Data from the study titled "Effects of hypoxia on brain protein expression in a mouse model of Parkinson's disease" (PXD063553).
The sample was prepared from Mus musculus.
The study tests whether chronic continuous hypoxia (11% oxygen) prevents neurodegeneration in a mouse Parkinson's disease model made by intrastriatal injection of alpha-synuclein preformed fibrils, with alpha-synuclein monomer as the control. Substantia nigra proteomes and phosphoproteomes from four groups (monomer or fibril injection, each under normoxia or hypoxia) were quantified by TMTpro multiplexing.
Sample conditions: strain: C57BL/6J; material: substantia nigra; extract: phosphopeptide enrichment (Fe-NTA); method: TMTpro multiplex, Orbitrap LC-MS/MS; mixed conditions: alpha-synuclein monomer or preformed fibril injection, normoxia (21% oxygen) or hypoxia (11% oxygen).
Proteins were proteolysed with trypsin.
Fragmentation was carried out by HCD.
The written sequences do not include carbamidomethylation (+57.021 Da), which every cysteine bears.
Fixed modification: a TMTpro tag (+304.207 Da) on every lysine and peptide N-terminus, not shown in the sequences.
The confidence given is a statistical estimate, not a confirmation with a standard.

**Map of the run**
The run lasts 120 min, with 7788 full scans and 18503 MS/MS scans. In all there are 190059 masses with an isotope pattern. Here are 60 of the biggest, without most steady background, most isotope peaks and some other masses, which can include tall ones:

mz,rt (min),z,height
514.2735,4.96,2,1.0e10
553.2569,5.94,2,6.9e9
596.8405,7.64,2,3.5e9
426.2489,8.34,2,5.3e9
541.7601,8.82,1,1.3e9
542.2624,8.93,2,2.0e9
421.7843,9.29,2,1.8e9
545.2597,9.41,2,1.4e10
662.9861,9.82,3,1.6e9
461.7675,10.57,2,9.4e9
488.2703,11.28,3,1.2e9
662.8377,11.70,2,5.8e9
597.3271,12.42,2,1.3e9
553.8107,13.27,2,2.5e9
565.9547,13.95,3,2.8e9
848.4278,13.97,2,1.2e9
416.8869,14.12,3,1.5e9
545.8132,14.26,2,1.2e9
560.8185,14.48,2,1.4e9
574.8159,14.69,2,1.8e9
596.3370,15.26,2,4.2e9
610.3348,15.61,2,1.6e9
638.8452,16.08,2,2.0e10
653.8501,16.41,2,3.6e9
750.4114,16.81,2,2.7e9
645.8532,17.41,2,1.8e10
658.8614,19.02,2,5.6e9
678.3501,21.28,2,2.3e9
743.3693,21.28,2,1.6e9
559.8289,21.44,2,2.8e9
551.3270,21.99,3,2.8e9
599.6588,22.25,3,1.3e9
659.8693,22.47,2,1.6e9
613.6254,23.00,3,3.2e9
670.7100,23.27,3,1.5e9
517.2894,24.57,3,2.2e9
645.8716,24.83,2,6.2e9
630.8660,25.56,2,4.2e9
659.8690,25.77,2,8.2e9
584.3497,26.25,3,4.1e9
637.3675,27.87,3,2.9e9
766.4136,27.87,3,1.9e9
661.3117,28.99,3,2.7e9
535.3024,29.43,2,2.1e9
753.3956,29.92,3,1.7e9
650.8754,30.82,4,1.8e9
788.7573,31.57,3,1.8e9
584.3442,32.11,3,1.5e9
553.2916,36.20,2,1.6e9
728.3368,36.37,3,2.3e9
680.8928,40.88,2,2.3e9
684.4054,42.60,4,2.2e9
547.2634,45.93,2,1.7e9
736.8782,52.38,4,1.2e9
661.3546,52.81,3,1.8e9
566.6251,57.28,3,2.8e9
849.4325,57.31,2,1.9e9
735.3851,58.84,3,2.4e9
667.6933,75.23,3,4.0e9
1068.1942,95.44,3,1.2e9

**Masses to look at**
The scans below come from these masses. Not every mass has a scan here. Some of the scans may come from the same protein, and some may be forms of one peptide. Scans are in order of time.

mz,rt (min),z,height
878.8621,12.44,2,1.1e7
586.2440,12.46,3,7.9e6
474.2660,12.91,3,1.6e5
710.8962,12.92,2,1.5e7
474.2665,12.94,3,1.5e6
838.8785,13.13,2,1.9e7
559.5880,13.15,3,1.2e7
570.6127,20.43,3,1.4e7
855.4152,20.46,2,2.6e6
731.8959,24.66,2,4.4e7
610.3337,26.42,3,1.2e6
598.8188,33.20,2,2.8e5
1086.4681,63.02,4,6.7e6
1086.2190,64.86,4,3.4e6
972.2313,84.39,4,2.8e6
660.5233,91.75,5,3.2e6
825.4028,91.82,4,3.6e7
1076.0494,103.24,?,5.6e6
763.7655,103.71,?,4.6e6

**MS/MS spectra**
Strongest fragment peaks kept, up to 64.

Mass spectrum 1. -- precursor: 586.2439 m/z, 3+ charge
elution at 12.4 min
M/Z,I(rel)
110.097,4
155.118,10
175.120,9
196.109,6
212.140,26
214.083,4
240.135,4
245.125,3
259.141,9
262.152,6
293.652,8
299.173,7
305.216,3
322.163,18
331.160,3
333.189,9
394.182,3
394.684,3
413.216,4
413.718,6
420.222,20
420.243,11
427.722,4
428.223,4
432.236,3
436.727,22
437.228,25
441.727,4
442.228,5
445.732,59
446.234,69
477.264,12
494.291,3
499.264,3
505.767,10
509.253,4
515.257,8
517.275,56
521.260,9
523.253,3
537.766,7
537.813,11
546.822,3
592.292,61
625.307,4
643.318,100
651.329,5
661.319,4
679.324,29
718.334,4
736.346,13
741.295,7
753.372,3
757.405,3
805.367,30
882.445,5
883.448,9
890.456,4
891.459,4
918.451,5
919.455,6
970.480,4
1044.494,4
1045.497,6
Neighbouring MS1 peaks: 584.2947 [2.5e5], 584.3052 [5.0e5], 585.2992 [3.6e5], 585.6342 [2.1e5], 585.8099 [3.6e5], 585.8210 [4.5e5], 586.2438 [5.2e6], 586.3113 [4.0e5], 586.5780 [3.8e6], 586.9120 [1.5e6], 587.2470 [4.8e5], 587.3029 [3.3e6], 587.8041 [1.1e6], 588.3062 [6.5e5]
Candidate sequences:
* DGDSGS[Phospho]LGS[Phospho]PSASR: secure
Fragment matches: y1 (175.120); y2 (262.152); y3 (333.189); y4 (420.222); y5 (517.275); y5 2+ (259.141); y7 (741.295); b1 (420.243); b2 (477.264); b3 (592.292); b4 (679.324); b5 (736.346); y2-NH3 (245.125); y5-H2O (499.264); y6-H3PO4 2+ (293.652); y7-H3PO4 (643.318); y7-H3PO4 2+ (322.163); b4-H2O (661.319); b5-H2O (718.334); b6-H3PO4 (805.367); b7-H3PO4 (918.451); a4 (651.329); tag ion (305.216)

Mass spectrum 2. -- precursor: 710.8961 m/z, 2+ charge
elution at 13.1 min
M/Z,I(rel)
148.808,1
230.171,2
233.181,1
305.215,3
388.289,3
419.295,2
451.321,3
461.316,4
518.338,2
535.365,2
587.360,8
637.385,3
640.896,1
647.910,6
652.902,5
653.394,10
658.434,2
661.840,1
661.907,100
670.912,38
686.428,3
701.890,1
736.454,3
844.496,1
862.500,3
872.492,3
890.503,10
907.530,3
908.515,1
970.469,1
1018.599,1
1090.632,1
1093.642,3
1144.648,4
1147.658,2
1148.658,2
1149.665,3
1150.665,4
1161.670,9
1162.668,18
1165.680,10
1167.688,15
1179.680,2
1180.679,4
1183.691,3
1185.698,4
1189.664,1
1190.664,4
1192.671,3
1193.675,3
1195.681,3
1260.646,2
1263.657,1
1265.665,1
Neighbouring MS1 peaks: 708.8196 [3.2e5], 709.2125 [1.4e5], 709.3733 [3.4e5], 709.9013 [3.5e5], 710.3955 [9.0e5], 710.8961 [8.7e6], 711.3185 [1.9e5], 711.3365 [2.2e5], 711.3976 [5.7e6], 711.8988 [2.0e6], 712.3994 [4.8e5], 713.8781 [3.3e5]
Candidate sequences:
* RGS[Phospho]VGEK: secure
Fragment matches: y1 (451.321); y3 (637.385); y4 (736.454); b1 (461.316); b2 (518.338); b6 (970.469); y6-H3PO4 (862.500); b3-H3PO4 (587.360); b4-H3PO4 (686.428); b6-H3PO4 (872.492); precursor-H3PO4 2+ (661.907); precursor-H2O 2+ (701.890); tag ion (305.215)

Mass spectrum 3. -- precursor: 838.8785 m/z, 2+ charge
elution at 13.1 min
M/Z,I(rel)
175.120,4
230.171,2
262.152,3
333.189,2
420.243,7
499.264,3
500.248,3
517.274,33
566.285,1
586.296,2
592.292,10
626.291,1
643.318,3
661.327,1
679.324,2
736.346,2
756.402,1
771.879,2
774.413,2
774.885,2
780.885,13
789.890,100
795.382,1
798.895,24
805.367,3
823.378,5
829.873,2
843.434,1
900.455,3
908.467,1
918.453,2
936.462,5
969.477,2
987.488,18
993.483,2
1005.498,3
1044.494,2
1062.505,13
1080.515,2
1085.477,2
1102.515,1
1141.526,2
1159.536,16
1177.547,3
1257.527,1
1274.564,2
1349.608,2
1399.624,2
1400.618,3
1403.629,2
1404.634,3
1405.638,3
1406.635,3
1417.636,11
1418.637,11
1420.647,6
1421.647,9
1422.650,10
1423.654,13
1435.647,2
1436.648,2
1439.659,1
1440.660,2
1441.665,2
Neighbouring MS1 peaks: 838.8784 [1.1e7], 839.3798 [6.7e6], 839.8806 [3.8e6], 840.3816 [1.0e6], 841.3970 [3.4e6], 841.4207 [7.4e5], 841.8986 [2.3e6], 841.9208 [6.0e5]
Relative to scan 1, this peptide measures about 79.97 Da lighter. Recurring here: that scan's b1, b3, b4, b5, y1, y2, y3 and y5.
Candidate sequences:
* DGDSGSLGS[Phospho]PSASR: secure
Fragment matches: y1 (175.120); y2 (262.152); y3 (333.189); y5 (517.274); b1 (420.243); b3 (592.292); b4 (679.324); b5 (736.346); b6 (823.378); b7 (936.462); b8 (993.483); b10 (1257.527); y5-H2O (499.264); y5-NH3 (500.248); y6-H3PO4 (586.296); y7-H3PO4 (643.318); y8-H3PO4 (756.402); y9-H3PO4 (843.434); y10-H3PO4 (900.455); y11-H3PO4 (987.488); y12-H3PO4 (1102.515); b6-H2O (805.367); b7-H2O (918.453); b9-H3PO4 (1062.505); a6 (795.382); a7 (908.467); precursor-H3PO4 2+ (789.890); precursor-H2O 2+ (829.873)

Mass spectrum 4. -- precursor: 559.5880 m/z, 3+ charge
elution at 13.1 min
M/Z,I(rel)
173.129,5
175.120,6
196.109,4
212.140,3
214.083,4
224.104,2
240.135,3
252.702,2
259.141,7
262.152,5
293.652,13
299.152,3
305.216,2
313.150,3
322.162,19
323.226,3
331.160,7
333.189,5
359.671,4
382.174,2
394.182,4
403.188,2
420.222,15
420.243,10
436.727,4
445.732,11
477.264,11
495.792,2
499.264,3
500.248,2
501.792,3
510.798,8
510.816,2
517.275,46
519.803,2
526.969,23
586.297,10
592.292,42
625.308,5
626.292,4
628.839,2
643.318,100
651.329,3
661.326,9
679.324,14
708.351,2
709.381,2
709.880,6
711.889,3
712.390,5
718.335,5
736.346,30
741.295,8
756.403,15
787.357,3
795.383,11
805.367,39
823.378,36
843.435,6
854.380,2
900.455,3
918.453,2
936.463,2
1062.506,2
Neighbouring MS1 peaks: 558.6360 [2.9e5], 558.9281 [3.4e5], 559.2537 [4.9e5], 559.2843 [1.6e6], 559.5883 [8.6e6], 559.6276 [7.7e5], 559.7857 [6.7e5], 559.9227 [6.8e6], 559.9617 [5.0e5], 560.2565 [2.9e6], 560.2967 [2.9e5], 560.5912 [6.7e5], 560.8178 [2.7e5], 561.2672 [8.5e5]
The same neutral mass as scan 3, at another charge and at about the same time. Recurring here: scan 3's b4, b5, b6, b7, y1, y2, y3 and y5.
Candidate sequences:
* DGDSGSLGS[Phospho]PSASR: secure
Fragment matches: y1 (175.120); y2 (262.152); y3 (333.189); y4 (420.222); y5 (517.275); y5 2+ (259.141); y7 (741.295); y8 (854.380); b1 (420.243); b2 (477.264); b3 (592.292); b4 (679.324); b5 (736.346); b6 (823.378); b7 (936.463); y5-H2O (499.264); y5-NH3 (500.248); y6-H3PO4 (586.297); y6-H3PO4 2+ (293.652); y7-H3PO4 (643.318); y7-H3PO4 2+ (322.162); y8-H3PO4 (756.403); y9-H3PO4 (843.435); y10-H3PO4 (900.455); b5-H2O (718.335); b6-H2O (805.367); b7-H2O (918.453); b9-H3PO4 (1062.506); a4 (651.329); a5 (708.351); a6 (795.383); tag ion (305.216)

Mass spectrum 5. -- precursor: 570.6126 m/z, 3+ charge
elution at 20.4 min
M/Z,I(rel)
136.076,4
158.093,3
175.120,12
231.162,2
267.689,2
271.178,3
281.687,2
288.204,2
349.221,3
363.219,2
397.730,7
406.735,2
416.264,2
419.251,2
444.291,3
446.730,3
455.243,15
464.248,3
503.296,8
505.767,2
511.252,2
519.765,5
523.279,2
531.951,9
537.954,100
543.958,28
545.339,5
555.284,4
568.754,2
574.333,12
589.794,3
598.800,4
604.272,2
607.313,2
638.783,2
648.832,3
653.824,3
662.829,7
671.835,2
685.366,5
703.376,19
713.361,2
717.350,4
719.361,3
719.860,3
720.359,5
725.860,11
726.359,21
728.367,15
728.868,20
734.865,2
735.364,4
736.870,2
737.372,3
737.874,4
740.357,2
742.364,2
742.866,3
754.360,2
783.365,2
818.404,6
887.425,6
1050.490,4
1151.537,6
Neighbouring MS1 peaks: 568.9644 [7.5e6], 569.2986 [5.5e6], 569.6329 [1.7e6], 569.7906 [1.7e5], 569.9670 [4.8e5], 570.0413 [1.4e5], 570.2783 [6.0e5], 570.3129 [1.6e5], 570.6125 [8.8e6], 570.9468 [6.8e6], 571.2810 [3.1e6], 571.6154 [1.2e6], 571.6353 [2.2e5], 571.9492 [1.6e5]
Candidate sequences:
* RTYS[Phospho]DEASQLR: secure
Fragment matches: y1 (175.120); y2 (288.204); y3 (416.264); y4 (503.296); y5 (574.333); y6 (703.376); y7 (818.404); b1 2+ (231.162); b2 2+ (281.687); b3 2+ (363.219); b6 2+ (568.754); b7 2+ (604.272); y1-NH3 (158.093); y2-NH3 (271.178); y6-H2O (685.366); y8-H3PO4 (887.425); y9-H3PO4 (1050.490); y10-H3PO4 (1151.537); b2-NH3 (545.339); b4-H3PO4 2+ (397.730); b5-H3PO4 2+ (455.243); b6-H3PO4 2+ (519.765); b7-H3PO4 2+ (555.284); b8-H3PO4 2+ (598.800); b8-H2O 2+ (638.783); b9-H3PO4 2+ (662.829); precursor-H3PO4 3+ (537.954); Y immonium (136.076)

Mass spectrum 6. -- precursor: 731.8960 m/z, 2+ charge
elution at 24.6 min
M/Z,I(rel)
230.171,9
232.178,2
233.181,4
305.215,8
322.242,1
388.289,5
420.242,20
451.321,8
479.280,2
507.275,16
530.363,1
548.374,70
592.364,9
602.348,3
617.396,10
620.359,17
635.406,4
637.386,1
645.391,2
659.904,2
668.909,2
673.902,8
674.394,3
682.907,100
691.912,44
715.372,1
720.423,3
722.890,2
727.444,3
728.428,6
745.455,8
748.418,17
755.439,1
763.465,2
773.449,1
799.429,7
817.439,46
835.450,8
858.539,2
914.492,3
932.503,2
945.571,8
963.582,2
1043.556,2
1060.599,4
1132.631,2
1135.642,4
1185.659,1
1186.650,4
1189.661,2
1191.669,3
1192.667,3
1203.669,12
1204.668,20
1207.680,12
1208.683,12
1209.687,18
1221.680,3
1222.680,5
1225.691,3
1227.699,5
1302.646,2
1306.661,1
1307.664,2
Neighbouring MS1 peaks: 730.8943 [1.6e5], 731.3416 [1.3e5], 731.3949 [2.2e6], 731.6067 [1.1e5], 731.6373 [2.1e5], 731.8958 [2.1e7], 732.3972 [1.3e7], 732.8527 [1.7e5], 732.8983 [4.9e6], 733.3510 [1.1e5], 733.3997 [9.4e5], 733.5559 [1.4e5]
Candidate sequences:
* DSIQS[Phospho]PK: secure
Fragment matches: y1 (451.321); y2 (548.374); y3 (715.372); y6 (1043.556); b1 (420.242); b2 (507.275); b3 (620.359); b4 (748.418); y2-H2O (530.363); y3-H3PO4 (617.396); y4-H3PO4 (745.455); y5-H3PO4 (858.539); y6-H3PO4 (945.571); b3-H2O (602.348); b5-H3PO4 (817.439); b6-H3PO4 (914.492); a2 (479.280); a3 (592.364); a4 (720.423); precursor-H3PO4 2+ (682.907); precursor-H2O 2+ (722.890); tag ion (305.215)

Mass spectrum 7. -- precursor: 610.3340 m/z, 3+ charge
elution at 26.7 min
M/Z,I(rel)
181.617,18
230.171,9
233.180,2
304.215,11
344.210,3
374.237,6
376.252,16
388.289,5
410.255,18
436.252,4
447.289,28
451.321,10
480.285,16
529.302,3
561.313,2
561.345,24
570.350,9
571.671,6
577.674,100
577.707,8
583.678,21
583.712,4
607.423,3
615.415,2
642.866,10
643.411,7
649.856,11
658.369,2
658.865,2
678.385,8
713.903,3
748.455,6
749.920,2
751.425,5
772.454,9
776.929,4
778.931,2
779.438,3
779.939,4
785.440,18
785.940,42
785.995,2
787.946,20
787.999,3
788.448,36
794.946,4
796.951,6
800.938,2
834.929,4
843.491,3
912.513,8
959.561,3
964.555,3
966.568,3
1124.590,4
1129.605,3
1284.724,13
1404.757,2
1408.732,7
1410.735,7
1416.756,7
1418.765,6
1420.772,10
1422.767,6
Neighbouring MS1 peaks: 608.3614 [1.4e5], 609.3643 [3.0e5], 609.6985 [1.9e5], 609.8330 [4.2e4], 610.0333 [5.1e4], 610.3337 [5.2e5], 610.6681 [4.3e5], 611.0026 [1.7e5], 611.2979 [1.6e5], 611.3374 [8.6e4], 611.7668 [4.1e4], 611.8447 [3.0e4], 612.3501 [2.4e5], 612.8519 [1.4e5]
Candidate sequences:
* AAPVEAS[Phospho]PDRK: secure
Fragment matches: y1 (451.321); y2 (607.423); y2 2+ (304.215); y4 2+ (410.255); b1 (376.252); b2 (447.289); b4 (643.411); b5 (772.454); b6 (843.491); y6-H3PO4 (959.561); y6-H3PO4 2+ (480.285); y9-H3PO4 (1284.724); y9-H3PO4 2+ (642.866); y10-H3PO4 2+ (678.385); b7-H3PO4 (912.513); b9-H3PO4 (1124.590); a4 (615.415); precursor-H3PO4 3+ (577.674)

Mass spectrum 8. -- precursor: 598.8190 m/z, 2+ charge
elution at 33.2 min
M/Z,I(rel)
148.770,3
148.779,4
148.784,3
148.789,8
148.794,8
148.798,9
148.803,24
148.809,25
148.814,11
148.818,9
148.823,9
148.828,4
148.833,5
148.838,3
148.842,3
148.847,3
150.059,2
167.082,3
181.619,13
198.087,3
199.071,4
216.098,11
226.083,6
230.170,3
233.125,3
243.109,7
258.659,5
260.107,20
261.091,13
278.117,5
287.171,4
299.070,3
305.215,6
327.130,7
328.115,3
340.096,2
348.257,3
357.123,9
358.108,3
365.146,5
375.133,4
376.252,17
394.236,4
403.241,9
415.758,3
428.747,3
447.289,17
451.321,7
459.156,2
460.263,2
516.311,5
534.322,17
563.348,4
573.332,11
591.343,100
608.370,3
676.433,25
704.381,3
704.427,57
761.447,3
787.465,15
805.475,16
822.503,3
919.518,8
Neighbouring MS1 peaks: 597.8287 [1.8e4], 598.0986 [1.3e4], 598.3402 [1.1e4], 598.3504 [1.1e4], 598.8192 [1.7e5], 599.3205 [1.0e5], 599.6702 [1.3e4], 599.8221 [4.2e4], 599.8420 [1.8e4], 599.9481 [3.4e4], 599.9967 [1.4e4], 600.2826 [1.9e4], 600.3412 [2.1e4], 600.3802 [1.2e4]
Candidate sequences:
* AASGITNQM: secure
Fragment matches: y1 (150.059); y2 (278.117); b1 (376.252); b2 (447.289); b3 (534.322); b4 (591.343); b5 (704.427); b6 (805.475); b7 (919.518); y2-H2O (260.107); y2-NH3 (261.091); y3-NH3 (375.133); b3-H2O (516.311); b4-H2O (573.332); b6-H2O (787.465); a1 (348.257); a4 (563.348); a5 (676.433); int(TN-H2O) (198.087); int(TN) (216.098); int(NQ) (243.109); tag ion (305.215)

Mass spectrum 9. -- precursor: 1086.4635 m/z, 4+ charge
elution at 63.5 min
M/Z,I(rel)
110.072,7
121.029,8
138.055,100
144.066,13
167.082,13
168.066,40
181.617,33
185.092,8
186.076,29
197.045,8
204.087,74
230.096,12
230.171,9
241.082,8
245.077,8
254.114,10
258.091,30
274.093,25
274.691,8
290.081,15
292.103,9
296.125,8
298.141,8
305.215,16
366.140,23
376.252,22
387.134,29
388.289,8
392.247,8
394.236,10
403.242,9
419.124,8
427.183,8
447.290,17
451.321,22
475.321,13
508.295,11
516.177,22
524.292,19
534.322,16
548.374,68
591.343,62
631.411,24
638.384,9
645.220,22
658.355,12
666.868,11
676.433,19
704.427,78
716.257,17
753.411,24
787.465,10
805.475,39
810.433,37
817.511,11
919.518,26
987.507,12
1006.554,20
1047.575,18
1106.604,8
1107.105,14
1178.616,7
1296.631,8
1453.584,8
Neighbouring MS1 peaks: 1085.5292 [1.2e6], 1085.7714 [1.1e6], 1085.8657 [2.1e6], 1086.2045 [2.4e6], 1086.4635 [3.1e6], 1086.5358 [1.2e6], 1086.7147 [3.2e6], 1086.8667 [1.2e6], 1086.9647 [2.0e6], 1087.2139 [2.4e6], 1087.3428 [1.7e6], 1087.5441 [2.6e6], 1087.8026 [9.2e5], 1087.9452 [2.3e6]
Candidate sequences:
* AASGITNQMS[Phospho]IDELSPCEEEAPSSPAEDEHNQN[Deamidated]GNLD selected as M+1: favoured
* AASGITNQMS[Phospho]IDELSPCEEEAPSSPAEDEHN[Deamidated]QNGNLD selected as M+1: outside chance
* AASGITNQMS[Phospho]IDELSPCEEEAPSSPAEDEHNQNGN[Deamidated]LD selected as M+1: outside chance
Fragment matches, assuming the first: y13 (1453.584); b1 (376.252); b2 (447.290); b3 (534.322); b4 (591.343); b5 (704.427); b6 (805.475); b7 (919.518); b8 (1047.575); b9 (1178.616); b6-H2O (787.465); a5 (676.433); int(EAP) (298.141); int(PCE) (387.134); int(CEE) (419.124); int(EEAP) (427.183); int(PCEE) (516.177); int(PCEEE) (645.220); int(PCEEEA) (716.257); H immonium (110.072); tag ion (305.215)

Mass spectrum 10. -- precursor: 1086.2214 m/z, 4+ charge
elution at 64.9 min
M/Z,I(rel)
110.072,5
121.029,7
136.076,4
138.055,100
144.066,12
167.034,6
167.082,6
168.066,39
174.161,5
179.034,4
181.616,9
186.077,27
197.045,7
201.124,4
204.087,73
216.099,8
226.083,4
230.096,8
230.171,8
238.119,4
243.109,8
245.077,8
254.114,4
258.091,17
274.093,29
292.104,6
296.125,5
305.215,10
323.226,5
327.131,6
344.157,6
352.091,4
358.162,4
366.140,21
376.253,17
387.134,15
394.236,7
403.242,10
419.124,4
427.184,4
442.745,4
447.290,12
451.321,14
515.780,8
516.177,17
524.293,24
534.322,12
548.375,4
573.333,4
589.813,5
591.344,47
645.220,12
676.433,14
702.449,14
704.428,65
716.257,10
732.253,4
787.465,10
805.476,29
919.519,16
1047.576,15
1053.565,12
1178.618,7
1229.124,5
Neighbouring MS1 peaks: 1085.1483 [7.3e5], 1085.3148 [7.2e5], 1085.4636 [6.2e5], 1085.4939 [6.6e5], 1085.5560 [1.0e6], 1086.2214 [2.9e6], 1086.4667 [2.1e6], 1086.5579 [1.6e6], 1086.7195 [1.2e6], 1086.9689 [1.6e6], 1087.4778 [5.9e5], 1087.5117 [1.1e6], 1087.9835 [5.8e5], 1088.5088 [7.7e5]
Candidate sequences:
* AASGITNQMSIDELSPCEEEAPSS[Phospho]PAEDEHNQNGNLD selected as M+1: uncertain
* AASGITNQMSIDELS[Phospho]PCEEEAPSSPAEDEHNQNGNLD selected as M+1: outside chance
* AASGITNQMSIDELSPCEEEAPS[Phospho]SPAEDEHNQNGNLD selected as M+1: outside chance
* AASGITNQMS[Phospho]IDELSPCEEEAPSSPAEDEHNQNGNLD selected as M+1: outside chance
Fragment matches, assuming the first: b1 (376.253); b2 (447.290); b3 (534.322); b4 (591.344); b5 (704.428); b6 (805.476); b7 (919.519); b8 (1047.576); b9 (1178.618); b4-H2O (573.333); b6-H2O (787.465); a5 (676.433); int(ASG) (216.099); int(TNQ) (344.157); int(PSS[Phospho]) (352.091); int(IDE) (358.162); int(PCE) (387.134); int(CEE) (419.124); int(EEAP) (427.184); int(PCEE) (516.177); int(PCEEE) (645.220); int(PCEEEA) (716.257); H immonium (110.072); tag ion (305.215)

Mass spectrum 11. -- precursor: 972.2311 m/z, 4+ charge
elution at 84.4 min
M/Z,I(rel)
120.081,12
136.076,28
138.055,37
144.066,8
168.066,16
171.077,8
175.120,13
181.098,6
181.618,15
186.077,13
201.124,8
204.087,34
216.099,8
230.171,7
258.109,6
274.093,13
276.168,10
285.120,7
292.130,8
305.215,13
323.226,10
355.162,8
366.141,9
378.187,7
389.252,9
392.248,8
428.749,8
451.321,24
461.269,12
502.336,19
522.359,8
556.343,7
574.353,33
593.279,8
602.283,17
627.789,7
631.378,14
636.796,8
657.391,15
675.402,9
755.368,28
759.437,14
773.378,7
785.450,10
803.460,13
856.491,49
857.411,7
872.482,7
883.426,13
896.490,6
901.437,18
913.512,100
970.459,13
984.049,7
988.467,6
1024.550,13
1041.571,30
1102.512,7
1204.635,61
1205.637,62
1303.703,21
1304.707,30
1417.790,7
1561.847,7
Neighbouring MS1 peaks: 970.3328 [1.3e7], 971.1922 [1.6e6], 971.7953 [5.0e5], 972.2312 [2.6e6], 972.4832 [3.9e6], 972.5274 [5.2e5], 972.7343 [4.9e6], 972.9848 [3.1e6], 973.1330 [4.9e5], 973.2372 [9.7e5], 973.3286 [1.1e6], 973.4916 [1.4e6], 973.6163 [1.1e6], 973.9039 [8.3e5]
Candidate sequences:
* SS[Phospho]LTQSNTSLGSDSTLSSTSGSLVYQGPGAELLTR: secure
Fragment matches: y1 (175.120); y2 (276.168); y3 (389.252); y4 (502.336); y5 (631.378); y7 (759.437); y8 (856.491); y8 2+ (428.749); y9 (913.512); y10 (1041.571); y11 (1204.635); y12 (1303.703); b1 (392.248); b4 (773.378); b5 (901.437); b6 (988.467); b7 (1102.512); y9-NH3 (896.490); y10-NH3 (1024.550); b2-H3PO4 (461.269); b3-H3PO4 (574.353); b4-H3PO4 (675.402); b4-H2O (755.368); b5-H3PO4 (803.460); b5-H2O (883.426); b6-H2O (970.459); int(SL) (201.124); int(QS) (216.099); int(GAE) (258.109); int(YQ) (292.130); int(PGAE) (355.162); Y immonium (136.076); tag ion (305.215); y11 isotope (1205.637); y12 isotope (1304.707)

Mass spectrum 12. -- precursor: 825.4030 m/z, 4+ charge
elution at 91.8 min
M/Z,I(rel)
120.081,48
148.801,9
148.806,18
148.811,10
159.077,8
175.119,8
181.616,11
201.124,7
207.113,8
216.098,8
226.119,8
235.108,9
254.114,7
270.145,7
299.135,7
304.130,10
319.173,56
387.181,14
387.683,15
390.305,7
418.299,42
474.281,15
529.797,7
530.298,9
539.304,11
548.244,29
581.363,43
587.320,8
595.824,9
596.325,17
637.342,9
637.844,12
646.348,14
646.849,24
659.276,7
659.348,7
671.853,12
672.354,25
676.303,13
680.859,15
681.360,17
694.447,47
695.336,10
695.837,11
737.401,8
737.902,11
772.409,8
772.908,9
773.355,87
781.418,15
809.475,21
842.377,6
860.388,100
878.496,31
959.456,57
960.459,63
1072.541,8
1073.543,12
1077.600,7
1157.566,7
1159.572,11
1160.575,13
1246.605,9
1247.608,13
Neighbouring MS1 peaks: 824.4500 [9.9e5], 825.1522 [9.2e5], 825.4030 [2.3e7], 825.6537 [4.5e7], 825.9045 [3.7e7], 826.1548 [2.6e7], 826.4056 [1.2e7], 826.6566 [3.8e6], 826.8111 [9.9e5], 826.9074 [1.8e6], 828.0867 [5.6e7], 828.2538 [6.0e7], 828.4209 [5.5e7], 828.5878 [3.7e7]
Candidate sequences:
* IYIDS[Phospho]PTNTSISAASFSSLVSPQGGDGSR: secure
Fragment matches: y1 (175.119); y3 (319.173); y6 (548.244); y7 (676.303); y8 (773.355); y8 2+ (387.181); y9 (860.388); y10 (959.456); y11 (1072.541); y12 (1159.572); y13 (1246.605); b1 (418.299); b2 (581.363); b3 (694.447); b4 (809.475); y7-NH3 (659.276); y9-H2O (842.377); b5-H3PO4 (878.496); a1 (390.305); int(SA) (159.077); int(SI) (201.124); int(SF-CO) (207.113); int(TN) (216.098); int(PQ) (226.119); int(SF) (235.108); F immonium (120.081); y10 isotope (960.459); y12 isotope (1160.575); y13 isotope (1247.608)

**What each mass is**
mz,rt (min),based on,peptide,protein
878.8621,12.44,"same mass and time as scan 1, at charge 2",DGDSGS[Phospho]LGS[Phospho]PSASR,Smpd3
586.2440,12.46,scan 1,DGDSGS[Phospho]LGS[Phospho]PSASR,Smpd3
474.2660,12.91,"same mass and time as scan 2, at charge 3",RGS[Phospho]VGEK,Rab11fip5
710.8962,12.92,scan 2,RGS[Phospho]VGEK,Rab11fip5
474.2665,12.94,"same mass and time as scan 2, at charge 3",RGS[Phospho]VGEK,Rab11fip5
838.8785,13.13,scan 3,DGDSGSLGS[Phospho]PSASR,Smpd3
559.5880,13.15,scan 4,DGDSGSLGS[Phospho]PSASR,Smpd3
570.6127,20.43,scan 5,RTYS[Phospho]DEASQLR,Rab11fip5
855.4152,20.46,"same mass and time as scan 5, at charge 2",RTYS[Phospho]DEASQLR,Rab11fip5
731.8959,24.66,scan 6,DSIQS[Phospho]PK,Rab11fip5
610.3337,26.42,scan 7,AAPVEAS[Phospho]PDRK,Rab11fip5
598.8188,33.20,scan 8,AASGITNQM,Pde1b
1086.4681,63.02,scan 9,AASGITNQMS[Phospho]IDELSPCEEEAPSSPAEDEHNQN[Deamidated]GNLD selected as M+1 (uncertain),Pde1b
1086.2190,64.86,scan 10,AASGITNQMSIDELSPCEEEAPSS[Phospho]PAEDEHNQNGNLD selected as M+1 (site uncertain),Pde1b
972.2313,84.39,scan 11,SS[Phospho]LTQSNTSLGSDSTLSSTSGSLVYQGPGAELLTR,Rab11fip5
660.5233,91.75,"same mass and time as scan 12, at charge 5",IYIDS[Phospho]PTNTSISAASFSSLVSPQGGDGSR,Smpd3
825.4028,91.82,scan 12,IYIDS[Phospho]PTNTSISAASFSSLVSPQGGDGSR,Smpd3
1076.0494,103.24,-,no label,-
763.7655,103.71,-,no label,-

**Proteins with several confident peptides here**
- Scans 1, 3, 4 and 12: 2 peptides of Sphingomyelin phosphodiesterase 3 (Smpd3, Q9JJY3). These scans cover residues 169-197 and 284-297 of its 655 residues.
- Scans 2, 5, 6, 7 and 11: 5 peptides of Rab11 family-interacting protein 5 (Rab11fip5, Q6ZQ33). These scans cover residues 278-312, 327-333, 339-349, 507-513 and 1232-1242 of its 1353 residues.
- Scans 8, 9 and 10: 2 peptides of Dual specificity calcium/calmodulin-dependent 3',5'-cyclic nucleotide phosphodiesterase 1B (Pde1b, Q01065). These scans cover residues 499-535 of its 535 residues.